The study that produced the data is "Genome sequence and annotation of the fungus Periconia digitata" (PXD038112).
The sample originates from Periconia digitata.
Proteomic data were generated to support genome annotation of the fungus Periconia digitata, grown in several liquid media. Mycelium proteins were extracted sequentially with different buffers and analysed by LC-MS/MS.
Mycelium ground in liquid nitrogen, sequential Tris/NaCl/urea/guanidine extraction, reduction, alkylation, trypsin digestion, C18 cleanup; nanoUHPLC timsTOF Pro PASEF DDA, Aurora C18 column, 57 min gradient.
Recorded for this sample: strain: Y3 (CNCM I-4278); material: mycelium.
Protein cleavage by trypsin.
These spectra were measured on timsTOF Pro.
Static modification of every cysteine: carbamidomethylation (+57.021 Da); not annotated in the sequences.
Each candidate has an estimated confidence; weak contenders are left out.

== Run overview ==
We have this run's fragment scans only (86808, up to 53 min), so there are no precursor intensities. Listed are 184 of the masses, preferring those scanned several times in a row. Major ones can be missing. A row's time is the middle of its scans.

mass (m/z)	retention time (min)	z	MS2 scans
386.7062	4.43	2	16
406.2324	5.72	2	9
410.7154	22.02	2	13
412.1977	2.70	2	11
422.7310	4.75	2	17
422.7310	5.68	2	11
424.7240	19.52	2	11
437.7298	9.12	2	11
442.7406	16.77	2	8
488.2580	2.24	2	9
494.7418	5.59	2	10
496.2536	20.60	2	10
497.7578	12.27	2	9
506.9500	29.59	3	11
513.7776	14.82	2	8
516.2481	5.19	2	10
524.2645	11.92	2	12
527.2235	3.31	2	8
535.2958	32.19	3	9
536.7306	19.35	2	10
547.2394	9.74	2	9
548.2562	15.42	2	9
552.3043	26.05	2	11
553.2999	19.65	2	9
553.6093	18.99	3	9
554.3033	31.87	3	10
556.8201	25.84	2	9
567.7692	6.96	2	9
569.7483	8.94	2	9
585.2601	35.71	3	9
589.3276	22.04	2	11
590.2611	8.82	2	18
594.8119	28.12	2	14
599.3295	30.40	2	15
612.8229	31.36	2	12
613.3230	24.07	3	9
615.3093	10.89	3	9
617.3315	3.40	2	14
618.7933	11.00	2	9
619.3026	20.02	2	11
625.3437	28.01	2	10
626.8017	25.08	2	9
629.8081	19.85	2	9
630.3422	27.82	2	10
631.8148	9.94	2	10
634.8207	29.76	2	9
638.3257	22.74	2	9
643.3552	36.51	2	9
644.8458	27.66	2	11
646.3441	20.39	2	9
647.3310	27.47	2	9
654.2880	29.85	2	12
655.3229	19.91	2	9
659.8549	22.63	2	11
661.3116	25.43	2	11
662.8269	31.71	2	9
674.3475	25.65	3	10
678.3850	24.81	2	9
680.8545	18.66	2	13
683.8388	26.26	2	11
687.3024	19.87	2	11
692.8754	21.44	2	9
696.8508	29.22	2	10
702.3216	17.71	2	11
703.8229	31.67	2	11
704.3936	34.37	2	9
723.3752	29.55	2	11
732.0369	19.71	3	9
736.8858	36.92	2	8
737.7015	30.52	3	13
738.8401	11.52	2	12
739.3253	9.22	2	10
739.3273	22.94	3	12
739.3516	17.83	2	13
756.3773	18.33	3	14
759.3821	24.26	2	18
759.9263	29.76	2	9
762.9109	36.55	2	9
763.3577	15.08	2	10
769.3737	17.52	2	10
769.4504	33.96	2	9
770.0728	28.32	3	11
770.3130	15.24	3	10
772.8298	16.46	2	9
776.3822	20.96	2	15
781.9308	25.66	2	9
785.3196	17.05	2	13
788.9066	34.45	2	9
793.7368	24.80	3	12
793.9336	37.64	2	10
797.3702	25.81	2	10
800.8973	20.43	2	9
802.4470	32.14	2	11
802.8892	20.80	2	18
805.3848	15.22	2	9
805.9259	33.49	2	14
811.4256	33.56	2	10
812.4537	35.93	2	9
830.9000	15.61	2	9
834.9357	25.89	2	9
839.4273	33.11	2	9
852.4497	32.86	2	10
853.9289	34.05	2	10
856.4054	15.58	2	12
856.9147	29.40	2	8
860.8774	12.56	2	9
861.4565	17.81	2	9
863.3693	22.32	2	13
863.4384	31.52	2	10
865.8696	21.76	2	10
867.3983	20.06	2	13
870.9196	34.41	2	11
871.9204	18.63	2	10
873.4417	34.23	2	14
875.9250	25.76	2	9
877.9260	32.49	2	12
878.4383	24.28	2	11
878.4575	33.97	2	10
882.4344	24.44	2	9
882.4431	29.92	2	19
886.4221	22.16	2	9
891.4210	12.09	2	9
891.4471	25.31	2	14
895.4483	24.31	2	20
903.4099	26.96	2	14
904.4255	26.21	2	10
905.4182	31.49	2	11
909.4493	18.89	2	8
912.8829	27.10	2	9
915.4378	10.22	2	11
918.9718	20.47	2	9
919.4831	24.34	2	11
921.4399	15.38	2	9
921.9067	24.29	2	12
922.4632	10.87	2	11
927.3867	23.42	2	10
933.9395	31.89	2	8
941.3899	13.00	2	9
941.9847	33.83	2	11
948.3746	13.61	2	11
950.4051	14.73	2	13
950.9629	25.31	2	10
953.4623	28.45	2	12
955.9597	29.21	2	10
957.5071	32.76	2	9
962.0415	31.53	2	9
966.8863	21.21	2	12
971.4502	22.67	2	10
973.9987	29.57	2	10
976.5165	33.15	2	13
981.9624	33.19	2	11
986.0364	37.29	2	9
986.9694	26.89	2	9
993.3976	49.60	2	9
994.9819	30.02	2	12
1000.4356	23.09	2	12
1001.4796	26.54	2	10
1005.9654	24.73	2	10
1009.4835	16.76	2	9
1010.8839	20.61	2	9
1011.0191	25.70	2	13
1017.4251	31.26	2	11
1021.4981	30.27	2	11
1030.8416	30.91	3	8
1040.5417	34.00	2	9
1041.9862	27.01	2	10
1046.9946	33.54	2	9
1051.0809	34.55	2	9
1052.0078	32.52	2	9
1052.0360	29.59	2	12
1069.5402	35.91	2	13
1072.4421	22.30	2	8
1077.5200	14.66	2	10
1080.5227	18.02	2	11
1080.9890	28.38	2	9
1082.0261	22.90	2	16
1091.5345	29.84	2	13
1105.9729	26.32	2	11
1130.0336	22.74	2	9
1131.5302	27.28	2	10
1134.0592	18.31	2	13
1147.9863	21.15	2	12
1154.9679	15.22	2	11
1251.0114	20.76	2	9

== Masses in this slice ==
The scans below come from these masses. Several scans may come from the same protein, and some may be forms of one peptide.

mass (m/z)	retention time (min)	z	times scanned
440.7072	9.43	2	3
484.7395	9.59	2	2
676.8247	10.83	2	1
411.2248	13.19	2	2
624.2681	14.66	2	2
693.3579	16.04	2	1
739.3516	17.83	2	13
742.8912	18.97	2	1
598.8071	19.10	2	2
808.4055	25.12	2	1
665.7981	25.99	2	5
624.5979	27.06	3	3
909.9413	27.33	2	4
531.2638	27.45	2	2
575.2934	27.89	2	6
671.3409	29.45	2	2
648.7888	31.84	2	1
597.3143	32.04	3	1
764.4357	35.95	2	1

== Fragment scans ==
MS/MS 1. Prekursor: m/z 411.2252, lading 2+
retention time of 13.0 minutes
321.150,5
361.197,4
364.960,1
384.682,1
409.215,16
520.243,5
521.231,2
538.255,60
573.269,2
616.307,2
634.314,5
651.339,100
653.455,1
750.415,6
Peptide: AVIEAYR
Posterior probability: 0.99
Source protein: Mitochondrial-processing peptidase subunit alpha (PDIGIT_LOCUS3208, A0A9W4XIX5)
Ion assignments:
y_3: 409.215
y_4: 538.255
y_5: 651.339
y_6: 750.415
y_2-NH3: 321.150
y_4-H2O: 520.243
y_4-NH3: 521.231
y_5-NH3: 634.314

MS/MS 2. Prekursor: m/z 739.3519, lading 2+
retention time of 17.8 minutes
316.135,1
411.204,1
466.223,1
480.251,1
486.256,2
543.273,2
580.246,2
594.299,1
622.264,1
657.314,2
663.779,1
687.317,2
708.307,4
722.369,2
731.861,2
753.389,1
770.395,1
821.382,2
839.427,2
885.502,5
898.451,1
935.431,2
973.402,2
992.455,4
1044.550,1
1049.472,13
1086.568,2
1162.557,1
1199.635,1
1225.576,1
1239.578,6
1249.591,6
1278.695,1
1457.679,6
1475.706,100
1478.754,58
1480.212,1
Peptide: IDSLGGNIQCASSR
Posterior probability: 0.99
Source protein: Mitochondrial-processing peptidase subunit alpha (PDIGIT_LOCUS3208, A0A9W4XIX5)
Ion assignments:
y_5: 580.246
y_6: 708.307
y_7: 821.382
y_7++: 411.204
y_8: 935.431
y_9: 992.455
y_10: 1049.472
y_11: 1162.557
y_12: 1249.591
b_5: 486.256
b_6: 543.273
b_7: 657.314
b_8: 770.395
b_9: 898.451

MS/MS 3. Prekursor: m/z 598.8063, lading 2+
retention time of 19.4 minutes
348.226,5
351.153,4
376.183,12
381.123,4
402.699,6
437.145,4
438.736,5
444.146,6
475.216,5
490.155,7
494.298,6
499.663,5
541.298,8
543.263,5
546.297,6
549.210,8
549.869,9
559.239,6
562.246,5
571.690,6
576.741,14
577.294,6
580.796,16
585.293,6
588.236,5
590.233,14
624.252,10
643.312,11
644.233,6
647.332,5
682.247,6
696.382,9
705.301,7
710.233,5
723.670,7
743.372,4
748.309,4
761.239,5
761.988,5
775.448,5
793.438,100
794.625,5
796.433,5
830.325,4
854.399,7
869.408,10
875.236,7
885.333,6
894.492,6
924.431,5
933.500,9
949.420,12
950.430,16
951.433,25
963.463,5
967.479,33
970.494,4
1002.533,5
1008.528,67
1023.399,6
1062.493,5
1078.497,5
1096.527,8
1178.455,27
Peptide: STGGTPTTFLSK
Posterior probability: 0.99
Source protein: ML-like domain-containing protein (PDIGIT_LOCUS15660, A0A9W4XSZ2)
Ion assignments:
y_4: 494.298
y_6: 696.382
y_7: 793.438
y_8: 894.492
y_10: 1008.528
b_10: 963.463
y_7-H2O: 775.448
y_8-H2O++: 438.736
y_9-H2O: 933.500
y_11-H2O++: 546.297
int(PTTFLS): 647.332

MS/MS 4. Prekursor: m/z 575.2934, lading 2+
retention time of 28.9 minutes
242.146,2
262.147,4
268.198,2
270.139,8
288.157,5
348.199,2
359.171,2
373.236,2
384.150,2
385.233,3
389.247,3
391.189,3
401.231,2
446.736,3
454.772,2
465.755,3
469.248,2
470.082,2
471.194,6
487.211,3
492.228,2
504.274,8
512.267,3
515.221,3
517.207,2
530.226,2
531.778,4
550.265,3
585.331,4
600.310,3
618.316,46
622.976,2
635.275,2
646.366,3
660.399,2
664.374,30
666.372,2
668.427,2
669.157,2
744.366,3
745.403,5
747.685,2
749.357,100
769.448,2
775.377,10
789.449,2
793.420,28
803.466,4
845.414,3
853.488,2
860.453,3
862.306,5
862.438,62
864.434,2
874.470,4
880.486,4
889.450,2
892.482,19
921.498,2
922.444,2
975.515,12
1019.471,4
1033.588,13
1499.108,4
Peptide: SSLLMNLESR
Posterior probability: 0.99
Source protein: Mitochondrial-processing peptidase subunit alpha (PDIGIT_LOCUS3208, A0A9W4XIX5)
Ion assignments:
y_2: 262.147
y_3: 391.189
y_4: 504.274
y_5: 618.316
y_6: 749.357
y_7: 862.438
y_8: 975.515
y_9++: 531.778
b_3: 288.157
b_4: 401.231
y_5-H2O: 600.310
y_7-NH3: 845.414
b_3-H2O: 270.139
int(LMN): 359.171

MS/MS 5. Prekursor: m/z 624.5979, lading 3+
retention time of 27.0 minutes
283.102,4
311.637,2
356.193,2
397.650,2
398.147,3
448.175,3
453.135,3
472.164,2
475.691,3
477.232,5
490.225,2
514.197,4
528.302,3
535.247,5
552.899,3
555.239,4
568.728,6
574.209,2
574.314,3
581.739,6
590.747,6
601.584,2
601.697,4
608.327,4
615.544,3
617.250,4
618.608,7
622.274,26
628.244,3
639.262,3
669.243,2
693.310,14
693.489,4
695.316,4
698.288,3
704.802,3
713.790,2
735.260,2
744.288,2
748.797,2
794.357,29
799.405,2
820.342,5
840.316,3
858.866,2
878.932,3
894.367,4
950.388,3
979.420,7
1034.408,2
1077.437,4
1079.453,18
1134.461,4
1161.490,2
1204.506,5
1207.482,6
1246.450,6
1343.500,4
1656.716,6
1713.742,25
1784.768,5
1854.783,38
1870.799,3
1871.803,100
Peptide: SAGPSLIDVGQTASSDASR + an iron(III) ion in place of three protons (+52.911 Da) (site open)
Posterior probability: 0.90
Source protein: Mitochondrial-processing peptidase subunit alpha (PDIGIT_LOCUS3208, A0A9W4XIX5)
Ion assignments:
y_5: 535.247
y_6: 622.274
y_6++: 311.637
y_7: 693.310
y_8: 794.357
y_10++: 490.225
y_12: 1246.450
y_16: 1656.716
y_17: 1713.742
y_18: 1784.768
b_10: 950.388
y_16-NH3++: 820.342
b_12-H2O: 1161.490
precursor-H2O+++: 618.608
precursor: 1871.803

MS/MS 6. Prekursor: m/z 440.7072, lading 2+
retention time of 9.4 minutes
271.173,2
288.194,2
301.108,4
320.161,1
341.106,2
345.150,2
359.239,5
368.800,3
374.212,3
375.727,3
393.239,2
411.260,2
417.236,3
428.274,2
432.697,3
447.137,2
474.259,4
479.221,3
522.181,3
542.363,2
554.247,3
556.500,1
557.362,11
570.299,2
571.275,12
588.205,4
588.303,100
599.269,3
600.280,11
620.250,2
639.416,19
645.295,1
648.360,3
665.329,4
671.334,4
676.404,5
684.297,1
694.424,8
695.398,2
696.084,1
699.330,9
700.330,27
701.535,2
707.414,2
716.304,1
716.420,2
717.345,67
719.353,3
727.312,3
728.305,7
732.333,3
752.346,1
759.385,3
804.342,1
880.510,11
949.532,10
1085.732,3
Peptide: YENDALR
Posterior probability: 0.99
Source protein: Mitochondrial-processing peptidase subunit alpha (PDIGIT_LOCUS3208, A0A9W4XIX5)
Ion assignments:
y_3: 359.239
y_4: 474.259
y_5: 588.303
y_6: 717.345
b_4: 522.181
y_2-NH3: 271.173
y_5-H2O: 570.299
y_5-NH3: 571.275
y_6-H2O: 699.330
y_6-NH3: 700.330

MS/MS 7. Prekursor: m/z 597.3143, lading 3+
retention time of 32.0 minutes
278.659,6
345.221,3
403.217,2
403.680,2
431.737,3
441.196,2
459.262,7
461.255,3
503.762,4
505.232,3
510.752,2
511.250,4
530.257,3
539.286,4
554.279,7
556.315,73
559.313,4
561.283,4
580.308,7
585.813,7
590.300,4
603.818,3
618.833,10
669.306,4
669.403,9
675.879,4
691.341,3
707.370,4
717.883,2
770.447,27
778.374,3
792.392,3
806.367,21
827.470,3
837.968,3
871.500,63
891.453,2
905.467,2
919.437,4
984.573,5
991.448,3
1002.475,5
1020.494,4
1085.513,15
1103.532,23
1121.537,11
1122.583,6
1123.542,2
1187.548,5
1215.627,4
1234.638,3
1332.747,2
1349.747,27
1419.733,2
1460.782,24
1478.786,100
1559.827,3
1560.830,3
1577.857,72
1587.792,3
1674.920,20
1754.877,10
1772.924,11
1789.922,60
Peptide: DPVELDHITTLPNGIR
Posterior probability: 0.99
Source protein: Mitochondrial-processing peptidase subunit alpha (PDIGIT_LOCUS3208, A0A9W4XIX5)
Ion assignments:
y_3: 345.221
y_4: 459.262
y_5: 556.315
y_5++: 278.659
y_6: 669.403
y_7: 770.447
y_8: 871.500
y_9: 984.573
y_11++: 618.833
y_12: 1349.747
y_13: 1478.786
y_14: 1577.857
y_15: 1674.920
y_15++: 837.968
b_4: 441.196
b_5: 554.279
b_6: 669.306
b_7: 806.367
b_7++: 403.680
b_8: 919.437
b_9: 1020.494
b_9++: 510.752
b_10: 1121.537
b_10++: 561.283
b_11: 1234.638
y_5-NH3: 539.286
y_12-NH3: 1332.747
y_13-H2O: 1460.782
y_14-H2O: 1559.827
y_14-NH3: 1560.830
b_9-H2O: 1002.475
b_10-H2O: 1103.532
a_7: 778.374
a_8: 891.453
int(PVELDH): 691.341

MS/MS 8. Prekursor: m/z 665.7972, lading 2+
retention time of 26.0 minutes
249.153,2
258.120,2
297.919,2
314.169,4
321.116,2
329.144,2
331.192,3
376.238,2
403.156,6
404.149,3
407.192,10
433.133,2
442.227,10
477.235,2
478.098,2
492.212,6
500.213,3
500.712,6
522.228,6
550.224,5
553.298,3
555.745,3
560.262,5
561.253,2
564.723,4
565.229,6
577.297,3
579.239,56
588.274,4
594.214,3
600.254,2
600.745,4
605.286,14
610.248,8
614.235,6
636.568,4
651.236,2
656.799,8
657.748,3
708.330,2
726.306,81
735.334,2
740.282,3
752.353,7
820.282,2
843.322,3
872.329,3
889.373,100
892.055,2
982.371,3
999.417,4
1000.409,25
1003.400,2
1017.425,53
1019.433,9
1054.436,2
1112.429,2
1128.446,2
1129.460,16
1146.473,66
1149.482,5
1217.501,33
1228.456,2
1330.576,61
Peptide: LAEQYFGDMEK
Posterior probability: 0.99
Source protein: Mitochondrial-processing peptidase subunit alpha (PDIGIT_LOCUS3208, A0A9W4XIX5)
Ion assignments:
y_3: 407.192
y_5: 579.239
y_6: 726.306
y_7: 889.373
y_8: 1017.425
y_9: 1146.473
y_10: 1217.501
b_3: 314.169
b_4: 442.227
b_5: 605.286
b_6: 752.353
y_7-NH3: 872.329
y_8-H2O: 999.417
y_8-NH3: 1000.409
y_8-H2O++: 500.213
y_9-H2O: 1128.446
y_9-NH3++: 565.229
y_10-H2O++: 600.254
y_10-NH3++: 600.745
b_6-NH3: 735.334
a_5: 577.297
precursor-H2O++: 656.799
int(AEQ): 329.144
int(GDME): 433.133

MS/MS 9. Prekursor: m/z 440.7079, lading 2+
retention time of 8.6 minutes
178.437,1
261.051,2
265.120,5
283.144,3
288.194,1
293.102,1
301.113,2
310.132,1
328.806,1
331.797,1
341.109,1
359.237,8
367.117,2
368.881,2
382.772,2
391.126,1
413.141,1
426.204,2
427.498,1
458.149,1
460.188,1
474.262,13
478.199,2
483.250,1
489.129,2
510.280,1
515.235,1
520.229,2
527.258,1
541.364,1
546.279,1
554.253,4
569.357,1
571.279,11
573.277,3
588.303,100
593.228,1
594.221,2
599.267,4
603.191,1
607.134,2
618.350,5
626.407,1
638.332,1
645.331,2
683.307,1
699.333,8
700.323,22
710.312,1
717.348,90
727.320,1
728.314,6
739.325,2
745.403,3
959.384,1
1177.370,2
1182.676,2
Same precursor as scan 6. Shared peaks include that scan's y_3, y_4, y_5 and y_6.
Peptide: YENDALR
Posterior probability: 0.99
Source protein: Mitochondrial-processing peptidase subunit alpha (PDIGIT_LOCUS3208, A0A9W4XIX5)
Ion assignments:
y_3: 359.237
y_4: 474.262
y_5: 588.303
y_6: 717.348
y_5-NH3: 571.279
y_6-H2O: 699.333
y_6-NH3: 700.323
a_2: 265.120
int(NDA): 301.113

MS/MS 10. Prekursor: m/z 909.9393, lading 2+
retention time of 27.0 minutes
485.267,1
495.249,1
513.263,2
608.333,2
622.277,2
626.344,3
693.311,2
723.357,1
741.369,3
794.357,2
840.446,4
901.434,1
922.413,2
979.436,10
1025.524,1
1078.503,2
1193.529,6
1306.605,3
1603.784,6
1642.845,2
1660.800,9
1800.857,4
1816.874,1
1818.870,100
Relative to scan 5, this peptide measures about 52.91 Da lighter. Recurring here: that scan's y_6, y_7 and y_8. Shifted by that mass: that scan's y_12 to 1193.529, y_16 to 1603.784, y_17 to 1660.800.
Peptide: SAGPSLIDVGQTASSDASR
Posterior probability: 0.99
Source protein: Mitochondrial-processing peptidase subunit alpha (PDIGIT_LOCUS3208, A0A9W4XIX5)
Ion assignments:
y_6: 622.277
y_7: 693.311
y_8: 794.357
y_9: 922.413
y_10: 979.436
y_11: 1078.503
y_12: 1193.529
y_13: 1306.605
y_16: 1603.784
y_17: 1660.800
b_6: 513.263
b_7: 626.344
b_8: 741.369
b_9: 840.446
b_11: 1025.524
b_6-H2O: 495.249
b_7-H2O: 608.333
b_8-H2O: 723.357
a_6: 485.267
precursor-NH3++: 901.434
precursor: 1818.870

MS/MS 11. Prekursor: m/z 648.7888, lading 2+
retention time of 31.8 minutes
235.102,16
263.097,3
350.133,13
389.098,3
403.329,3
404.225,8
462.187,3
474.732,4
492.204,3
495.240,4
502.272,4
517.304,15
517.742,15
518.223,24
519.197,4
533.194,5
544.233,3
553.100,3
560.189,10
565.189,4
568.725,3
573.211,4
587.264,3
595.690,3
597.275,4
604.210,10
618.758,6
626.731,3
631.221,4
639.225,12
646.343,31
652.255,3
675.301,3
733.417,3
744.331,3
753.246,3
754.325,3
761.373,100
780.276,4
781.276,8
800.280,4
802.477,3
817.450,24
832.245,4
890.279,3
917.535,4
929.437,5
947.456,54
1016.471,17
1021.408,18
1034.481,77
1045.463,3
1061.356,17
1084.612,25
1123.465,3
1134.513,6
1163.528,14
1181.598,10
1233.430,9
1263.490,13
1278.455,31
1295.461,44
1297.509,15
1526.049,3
Peptide: DFSWDEIQTR
Posterior probability: 0.99
Source protein: Mitochondrial-processing peptidase subunit alpha (PDIGIT_LOCUS3208, A0A9W4XIX5)
Ion assignments:
y_3: 404.225
y_4: 517.304
y_5: 646.343
y_6: 761.373
y_7: 947.456
y_8: 1034.481
y_8++: 517.742
b_2: 263.097
b_3: 350.133
b_6: 780.276
b_8: 1021.408
y_6-NH3: 744.331
y_7-H2O: 929.437
y_8-H2O: 1016.471
y_9-H2O: 1163.528
a_2: 235.102
int(WDEI): 544.233

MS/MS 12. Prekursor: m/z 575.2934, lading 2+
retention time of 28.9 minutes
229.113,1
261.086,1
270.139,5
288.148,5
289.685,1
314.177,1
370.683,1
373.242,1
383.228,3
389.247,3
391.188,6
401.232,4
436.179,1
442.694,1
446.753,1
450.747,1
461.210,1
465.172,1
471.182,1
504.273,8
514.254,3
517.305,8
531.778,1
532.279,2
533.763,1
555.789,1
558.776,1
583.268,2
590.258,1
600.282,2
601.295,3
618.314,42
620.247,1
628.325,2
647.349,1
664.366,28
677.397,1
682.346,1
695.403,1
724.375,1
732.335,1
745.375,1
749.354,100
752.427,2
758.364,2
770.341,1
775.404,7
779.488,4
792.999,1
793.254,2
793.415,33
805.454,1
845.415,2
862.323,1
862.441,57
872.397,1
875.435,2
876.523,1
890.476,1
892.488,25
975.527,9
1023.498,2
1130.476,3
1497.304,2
The same precursor as scan 4 and at about the same time. Recurring here: scan 4's b_4, y_3, y_4, y_5, y_6, y_7, y_8 and y_9++.
Peptide: SSLLMNLESR
Posterior probability: 0.99
Source protein: Mitochondrial-processing peptidase subunit alpha (PDIGIT_LOCUS3208, A0A9W4XIX5)
Ion assignments:
y_3: 391.188
y_4: 504.273
y_5: 618.314
y_6: 749.354
y_7: 862.441
y_8: 975.527
y_9++: 531.778
b_3: 288.148
b_4: 401.232
b_5: 532.279
y_5-NH3: 601.295
y_6-NH3: 732.335
y_7-NH3: 845.415
b_3-H2O: 270.139
b_4-H2O: 383.228
a_4: 373.242

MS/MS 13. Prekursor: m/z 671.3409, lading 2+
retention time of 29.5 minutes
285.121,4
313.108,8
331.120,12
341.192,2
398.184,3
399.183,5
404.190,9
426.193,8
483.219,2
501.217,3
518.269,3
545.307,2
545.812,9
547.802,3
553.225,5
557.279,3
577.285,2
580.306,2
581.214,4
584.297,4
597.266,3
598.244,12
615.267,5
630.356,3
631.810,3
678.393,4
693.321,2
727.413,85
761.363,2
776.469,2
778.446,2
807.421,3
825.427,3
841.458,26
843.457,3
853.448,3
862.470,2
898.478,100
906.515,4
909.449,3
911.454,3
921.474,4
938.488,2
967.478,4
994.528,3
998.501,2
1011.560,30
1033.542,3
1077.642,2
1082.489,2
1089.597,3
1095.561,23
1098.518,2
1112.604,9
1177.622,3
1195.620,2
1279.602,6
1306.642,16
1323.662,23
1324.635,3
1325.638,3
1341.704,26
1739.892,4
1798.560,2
Peptide: DNTLGNPLLCPK
Posterior probability: 0.99
Source protein: Mitochondrial-processing peptidase subunit alpha (PDIGIT_LOCUS3208, A0A9W4XIX5)
Ion assignments:
y_3: 404.190
y_5: 630.356
y_6: 727.413
y_7: 841.458
y_8: 898.478
y_9: 1011.560
y_10: 1112.604
b_3: 331.120
b_6: 615.267
b_9: 938.488
b_10: 1098.518
y_9-NH3: 994.528
y_10-NH3: 1095.561
y_10-H2O++: 547.802
b_3-H2O: 313.108
b_4-H2O: 426.193
b_5-H2O: 483.219
b_6-H2O: 597.266
b_6-NH3: 598.244
b_9-NH3: 921.474

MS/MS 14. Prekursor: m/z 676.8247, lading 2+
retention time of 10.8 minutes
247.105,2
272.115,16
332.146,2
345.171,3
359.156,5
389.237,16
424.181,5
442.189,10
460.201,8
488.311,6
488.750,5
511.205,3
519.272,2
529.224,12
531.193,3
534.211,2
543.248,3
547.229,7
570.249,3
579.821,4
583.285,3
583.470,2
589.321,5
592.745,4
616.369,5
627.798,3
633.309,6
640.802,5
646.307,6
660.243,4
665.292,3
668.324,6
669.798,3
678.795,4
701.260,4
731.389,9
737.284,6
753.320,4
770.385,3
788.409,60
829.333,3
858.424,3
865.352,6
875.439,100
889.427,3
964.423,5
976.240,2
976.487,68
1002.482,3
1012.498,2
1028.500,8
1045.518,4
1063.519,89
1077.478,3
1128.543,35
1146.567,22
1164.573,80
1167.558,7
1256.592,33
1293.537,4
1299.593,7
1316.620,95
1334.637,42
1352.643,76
Peptide: STTSTSGDQVLEK
Posterior probability: 0.99
Source protein: Mitochondrial-processing peptidase subunit alpha (PDIGIT_LOCUS3208, A0A9W4XIX5)
Ion assignments:
y_3: 389.237
y_4: 488.311
y_5: 616.369
y_6: 731.389
y_7: 788.409
y_8: 875.439
y_9: 976.487
y_9++: 488.750
y_10: 1063.519
y_11: 1164.573
y_12++: 633.309
b_8: 737.284
b_9: 865.352
b_10: 964.423
b_11: 1077.478
y_7-H2O: 770.385
y_8-NH3: 858.424
y_10-H2O: 1045.518
y_11-H2O: 1146.567
b_4-H2O: 359.156
b_5-H2O: 460.201
b_6-H2O: 547.229
precursor-NH3++: 668.324
precursor: 1352.643

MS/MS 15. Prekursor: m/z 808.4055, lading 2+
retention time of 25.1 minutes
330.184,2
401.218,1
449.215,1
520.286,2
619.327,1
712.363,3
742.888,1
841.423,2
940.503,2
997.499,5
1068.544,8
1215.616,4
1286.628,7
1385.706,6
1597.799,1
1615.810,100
Peptide: MVVAFAGVEHTEAVR
Posterior probability: 0.99
Source protein: Mitochondrial-processing peptidase subunit alpha (PDIGIT_LOCUS3208, A0A9W4XIX5)
Ion assignments:
y_6: 712.363
y_7: 841.423
y_8: 940.503
y_9: 997.499
y_10: 1068.544
y_11: 1215.616
y_12: 1286.628
y_13: 1385.706
y_14++: 742.888
b_3: 330.184
b_4: 401.218
b_6: 619.327
precursor: 1615.810

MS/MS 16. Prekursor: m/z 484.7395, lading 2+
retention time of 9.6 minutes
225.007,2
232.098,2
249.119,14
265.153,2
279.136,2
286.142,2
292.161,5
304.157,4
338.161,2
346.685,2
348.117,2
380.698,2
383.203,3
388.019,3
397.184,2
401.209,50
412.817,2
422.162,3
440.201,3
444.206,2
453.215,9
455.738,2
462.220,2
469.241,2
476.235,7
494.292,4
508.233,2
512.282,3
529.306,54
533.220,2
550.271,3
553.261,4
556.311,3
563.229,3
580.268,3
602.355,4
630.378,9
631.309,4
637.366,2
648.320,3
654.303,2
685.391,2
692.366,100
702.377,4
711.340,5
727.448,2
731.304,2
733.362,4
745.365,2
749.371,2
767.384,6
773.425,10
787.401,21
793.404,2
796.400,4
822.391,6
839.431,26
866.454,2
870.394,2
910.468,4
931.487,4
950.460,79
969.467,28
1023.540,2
Peptide: EFYKPER
Posterior probability: 0.99
Source protein: Mitochondrial-processing peptidase subunit alpha (PDIGIT_LOCUS3208, A0A9W4XIX5)
Ion assignments:
y_2: 304.157
y_3: 401.209
y_4: 529.306
y_4++: 265.153
y_5: 692.366
y_5++: 346.685
y_6: 839.431
y_3-H2O: 383.203
y_4-NH3: 512.282
b_3-H2O: 422.162
a_2: 249.119
int(YK): 292.161

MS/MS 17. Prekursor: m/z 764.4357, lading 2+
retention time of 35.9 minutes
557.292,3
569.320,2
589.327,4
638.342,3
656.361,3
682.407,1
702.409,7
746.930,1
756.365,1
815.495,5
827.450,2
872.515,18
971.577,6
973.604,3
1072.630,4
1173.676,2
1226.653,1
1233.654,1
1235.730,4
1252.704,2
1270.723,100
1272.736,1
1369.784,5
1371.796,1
Peptide: SAVPTTVGLLAETIR
Posterior probability: 0.99
Source protein: Mitochondrial-processing peptidase subunit alpha (PDIGIT_LOCUS3208, A0A9W4XIX5)
Ion assignments:
y_5: 589.327
y_6: 702.409
y_7: 815.495
y_8: 872.515
y_9: 971.577
y_10: 1072.630
y_11: 1173.676
y_12: 1270.723
y_13: 1369.784
b_6: 557.292
b_7: 656.361
y_12-H2O: 1252.704
b_7-H2O: 638.342

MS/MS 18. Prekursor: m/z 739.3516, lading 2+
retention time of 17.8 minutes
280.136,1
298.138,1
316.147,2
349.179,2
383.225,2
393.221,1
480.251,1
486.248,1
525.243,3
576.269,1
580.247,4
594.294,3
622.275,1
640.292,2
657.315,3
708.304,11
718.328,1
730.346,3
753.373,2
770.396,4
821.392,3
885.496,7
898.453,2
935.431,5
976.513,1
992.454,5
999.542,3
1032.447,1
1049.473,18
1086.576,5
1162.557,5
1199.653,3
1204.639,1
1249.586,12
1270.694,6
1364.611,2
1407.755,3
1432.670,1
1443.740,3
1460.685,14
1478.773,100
The same precursor as scan 2 and at about the same time. Shared peaks include that scan's y_5, y_6, y_7, y_8, y_9, y_10, y_11 and y_12.
Peptide: IDSLGGNIQCASSR
Posterior probability: 0.99
Source protein: Mitochondrial-processing peptidase subunit alpha (PDIGIT_LOCUS3208, A0A9W4XIX5)
Ion assignments:
y_3: 349.179
y_5: 580.247
y_6: 708.304
y_7: 821.392
y_8: 935.431
y_9: 992.454
y_10: 1049.473
y_10++: 525.243
y_11: 1162.557
y_12: 1249.586
y_13: 1364.611
b_3: 316.147
b_5: 486.248
b_7: 657.315
b_8: 770.396
b_9: 898.453
y_10-NH3: 1032.447
b_3-H2O: 298.138
b_7-NH3: 640.292
b_8-NH3: 753.373
precursor-H2O++: 730.346

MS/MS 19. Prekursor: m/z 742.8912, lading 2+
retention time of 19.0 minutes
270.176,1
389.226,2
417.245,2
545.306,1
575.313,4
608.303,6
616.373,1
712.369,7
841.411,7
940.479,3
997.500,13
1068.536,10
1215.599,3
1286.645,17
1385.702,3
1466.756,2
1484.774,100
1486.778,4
Against scan 15, the neutral mass is about 131.03 Da lighter. Shared peaks include that scan's y_6, y_7, y_9, y_10, y_11, y_12 and y_13.
Peptide: VVAFAGVEHTEAVR
Posterior probability: 0.99
Source protein: Mitochondrial-processing peptidase subunit alpha (PDIGIT_LOCUS3208, A0A9W4XIX5)
Ion assignments:
y_5: 575.313
y_6: 712.369
y_7: 841.411
y_8: 940.479
y_9: 997.500
y_10: 1068.536
y_11: 1215.599
y_11++: 608.303
y_12: 1286.645
y_13: 1385.702
b_3: 270.176
b_4: 417.245
b_6: 545.306
precursor: 1484.774

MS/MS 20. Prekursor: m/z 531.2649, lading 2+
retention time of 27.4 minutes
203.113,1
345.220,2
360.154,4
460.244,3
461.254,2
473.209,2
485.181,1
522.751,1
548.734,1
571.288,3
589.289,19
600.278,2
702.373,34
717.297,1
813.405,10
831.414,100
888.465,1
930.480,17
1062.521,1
Peptide: MVELEDLGR
Posterior probability: 0.99
Source protein: Mitochondrial-processing peptidase subunit alpha (PDIGIT_LOCUS3208, A0A9W4XIX5)
Ion assignments:
y_3: 345.220
y_4: 460.244
y_5: 589.289
y_6: 702.373
y_7: 831.414
y_8: 930.480
b_3: 360.154
b_6: 717.297
y_5-H2O: 571.288
y_7-H2O: 813.405
precursor-NH3++: 522.751

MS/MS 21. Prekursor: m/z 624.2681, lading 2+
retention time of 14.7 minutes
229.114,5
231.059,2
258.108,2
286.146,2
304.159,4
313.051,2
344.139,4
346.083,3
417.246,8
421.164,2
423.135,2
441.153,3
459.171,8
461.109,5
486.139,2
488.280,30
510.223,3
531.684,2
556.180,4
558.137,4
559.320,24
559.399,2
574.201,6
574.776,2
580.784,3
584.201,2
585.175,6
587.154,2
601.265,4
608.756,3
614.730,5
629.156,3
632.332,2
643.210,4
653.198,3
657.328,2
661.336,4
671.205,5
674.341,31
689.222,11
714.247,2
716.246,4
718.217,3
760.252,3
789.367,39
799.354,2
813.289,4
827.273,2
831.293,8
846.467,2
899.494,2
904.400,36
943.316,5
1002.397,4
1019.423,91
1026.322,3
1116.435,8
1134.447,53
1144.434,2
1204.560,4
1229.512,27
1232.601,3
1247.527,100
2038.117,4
Peptide: LDDDDDAAIER
Posterior probability: 0.99
Source protein: ML-like domain-containing protein (PDIGIT_LOCUS15660, A0A9W4XSZ2)
Ion assignments:
y_2: 304.159
y_3: 417.246
y_4: 488.280
y_5: 559.320
y_6: 674.341
y_7: 789.367
y_8: 904.400
y_9: 1019.423
y_9++: 510.223
y_10: 1134.447
b_2: 229.114
b_3: 344.139
b_4: 459.171
b_5: 574.201
b_6: 689.222
b_7: 760.252
b_8: 831.293
y_2-H2O: 286.146
y_6-NH3: 657.328
y_9-NH3: 1002.397
y_10-H2O: 1116.435
b_4-H2O: 441.153
b_5-H2O: 556.180
b_6-H2O: 671.205
b_8-H2O: 813.289
precursor: 1247.527
int(DD): 231.059
int(DAA): 258.108
int(DDD): 346.083
int(DDDD): 461.109

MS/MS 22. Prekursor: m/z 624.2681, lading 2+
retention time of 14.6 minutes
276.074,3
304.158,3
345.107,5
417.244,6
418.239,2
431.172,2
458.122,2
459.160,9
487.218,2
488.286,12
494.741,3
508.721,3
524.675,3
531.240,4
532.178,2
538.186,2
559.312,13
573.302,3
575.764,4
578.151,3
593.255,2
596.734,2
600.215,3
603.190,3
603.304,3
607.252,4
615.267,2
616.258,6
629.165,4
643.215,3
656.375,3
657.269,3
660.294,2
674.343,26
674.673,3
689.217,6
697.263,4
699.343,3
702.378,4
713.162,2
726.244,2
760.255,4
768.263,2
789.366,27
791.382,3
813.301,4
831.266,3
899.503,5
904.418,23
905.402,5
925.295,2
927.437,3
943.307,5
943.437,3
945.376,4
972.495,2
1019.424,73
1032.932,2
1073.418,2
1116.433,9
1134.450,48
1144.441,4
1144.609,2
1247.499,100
Same precursor as scan 21 and at about the same time. Shared peaks include scan 21's y_2, y_3, y_4, y_5, y_6, y_7, y_9 and y_10.
Peptide: LDDDDDAAIER
Posterior probability: 0.99
Source protein: ML-like domain-containing protein (PDIGIT_LOCUS15660, A0A9W4XSZ2)
Ion assignments:
y_2: 304.158
y_3: 417.244
y_4: 488.286
y_5: 559.312
y_6: 674.343
y_7: 789.366
y_9: 1019.424
y_10: 1134.450
b_4: 459.160
b_6: 689.217
b_7: 760.255
b_10: 1073.418
y_10-H2O: 1116.433
b_8-H2O: 813.301
a_4: 431.172
precursor-H2O++: 615.267

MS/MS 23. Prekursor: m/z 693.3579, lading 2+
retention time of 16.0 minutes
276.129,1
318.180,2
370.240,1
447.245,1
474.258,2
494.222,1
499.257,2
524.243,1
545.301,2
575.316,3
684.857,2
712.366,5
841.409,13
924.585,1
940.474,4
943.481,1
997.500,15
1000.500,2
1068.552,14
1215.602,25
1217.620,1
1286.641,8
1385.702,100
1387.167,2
Against scan 19, this peptide measures about 99.07 Da lighter. Shared peaks include that scan's y_5, y_6, y_7, y_8, y_9, y_10, y_11 and y_12. Shifted by that mass: scan 19's b_4 to 318.180 (b_3 here).
Peptide: VAFAGVEHTEAVR
Posterior probability: 0.99
Source protein: Mitochondrial-processing peptidase subunit alpha (PDIGIT_LOCUS3208, A0A9W4XIX5)
Ion assignments:
y_4: 474.258
y_5: 575.316
y_6: 712.366
y_7: 841.409
y_8: 940.474
y_9: 997.500
y_9++: 499.257
y_10: 1068.552
y_11: 1215.602
y_12: 1286.641
b_3: 318.180
b_6: 545.301
precursor-NH3++: 684.857
precursor: 1385.702

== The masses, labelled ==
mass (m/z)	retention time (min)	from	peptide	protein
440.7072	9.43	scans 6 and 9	YENDALR	Mitochondrial-processing peptidase subunit alpha (A0A9W4XIX5)
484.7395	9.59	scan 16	EFYKPER	Mitochondrial-processing peptidase subunit alpha (A0A9W4XIX5)
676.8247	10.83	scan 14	STTSTSGDQVLEK	Mitochondrial-processing peptidase subunit alpha (A0A9W4XIX5)
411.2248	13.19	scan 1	AVIEAYR	Mitochondrial-processing peptidase subunit alpha (A0A9W4XIX5)
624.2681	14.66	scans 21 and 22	LDDDDDAAIER	ML-like domain-containing protein (A0A9W4XSZ2)
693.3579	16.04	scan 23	VAFAGVEHTEAVR	Mitochondrial-processing peptidase subunit alpha (A0A9W4XIX5)
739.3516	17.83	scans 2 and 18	IDSLGGNIQCASSR	Mitochondrial-processing peptidase subunit alpha (A0A9W4XIX5)
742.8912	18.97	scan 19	VVAFAGVEHTEAVR	Mitochondrial-processing peptidase subunit alpha (A0A9W4XIX5)
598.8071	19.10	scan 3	STGGTPTTFLSK	ML-like domain-containing protein (A0A9W4XSZ2)
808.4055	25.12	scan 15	MVVAFAGVEHTEAVR	Mitochondrial-processing peptidase subunit alpha (A0A9W4XIX5)
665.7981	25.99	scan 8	LAEQYFGDMEK	Mitochondrial-processing peptidase subunit alpha (A0A9W4XIX5)
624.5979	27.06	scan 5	SAGPSLIDVGQTASSDASR with an iron(III) ion in place of three protons (+52.911 Da) (unlocalised)	Mitochondrial-processing peptidase subunit alpha (A0A9W4XIX5)
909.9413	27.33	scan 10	SAGPSLIDVGQTASSDASR	Mitochondrial-processing peptidase subunit alpha (A0A9W4XIX5)
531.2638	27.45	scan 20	MVELEDLGR	Mitochondrial-processing peptidase subunit alpha (A0A9W4XIX5)
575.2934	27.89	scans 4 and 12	SSLLMNLESR	Mitochondrial-processing peptidase subunit alpha (A0A9W4XIX5)
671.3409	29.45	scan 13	DNTLGNPLLCPK	Mitochondrial-processing peptidase subunit alpha (A0A9W4XIX5)
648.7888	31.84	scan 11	DFSWDEIQTR	Mitochondrial-processing peptidase subunit alpha (A0A9W4XIX5)
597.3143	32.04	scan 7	DPVELDHITTLPNGIR	Mitochondrial-processing peptidase subunit alpha (A0A9W4XIX5)
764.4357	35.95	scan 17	SAVPTTVGLLAETIR	Mitochondrial-processing peptidase subunit alpha (A0A9W4XIX5)

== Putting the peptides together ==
- Scans 1, 2, 4, 5, 6, 7, 8, 9, 10, 11, 12, 13, 14, 15, 16, 17, 18, 19, 20 and 23: 16 peptides of Mitochondrial-processing peptidase subunit alpha (PDIGIT_LOCUS3208, A0A9W4XIX5). These scans cover residues 43-58, 81-87, 100-126, 138-152, 194-205, 214-220, 222-273, 474-492 and 556-565 of its 574 residues.
- Scans 3, 21 and 22: 2 peptides of ML-like domain-containing protein (PDIGIT_LOCUS15660, A0A9W4XSZ2). These scans cover residues 256-267 and 651-661 of its 747 residues.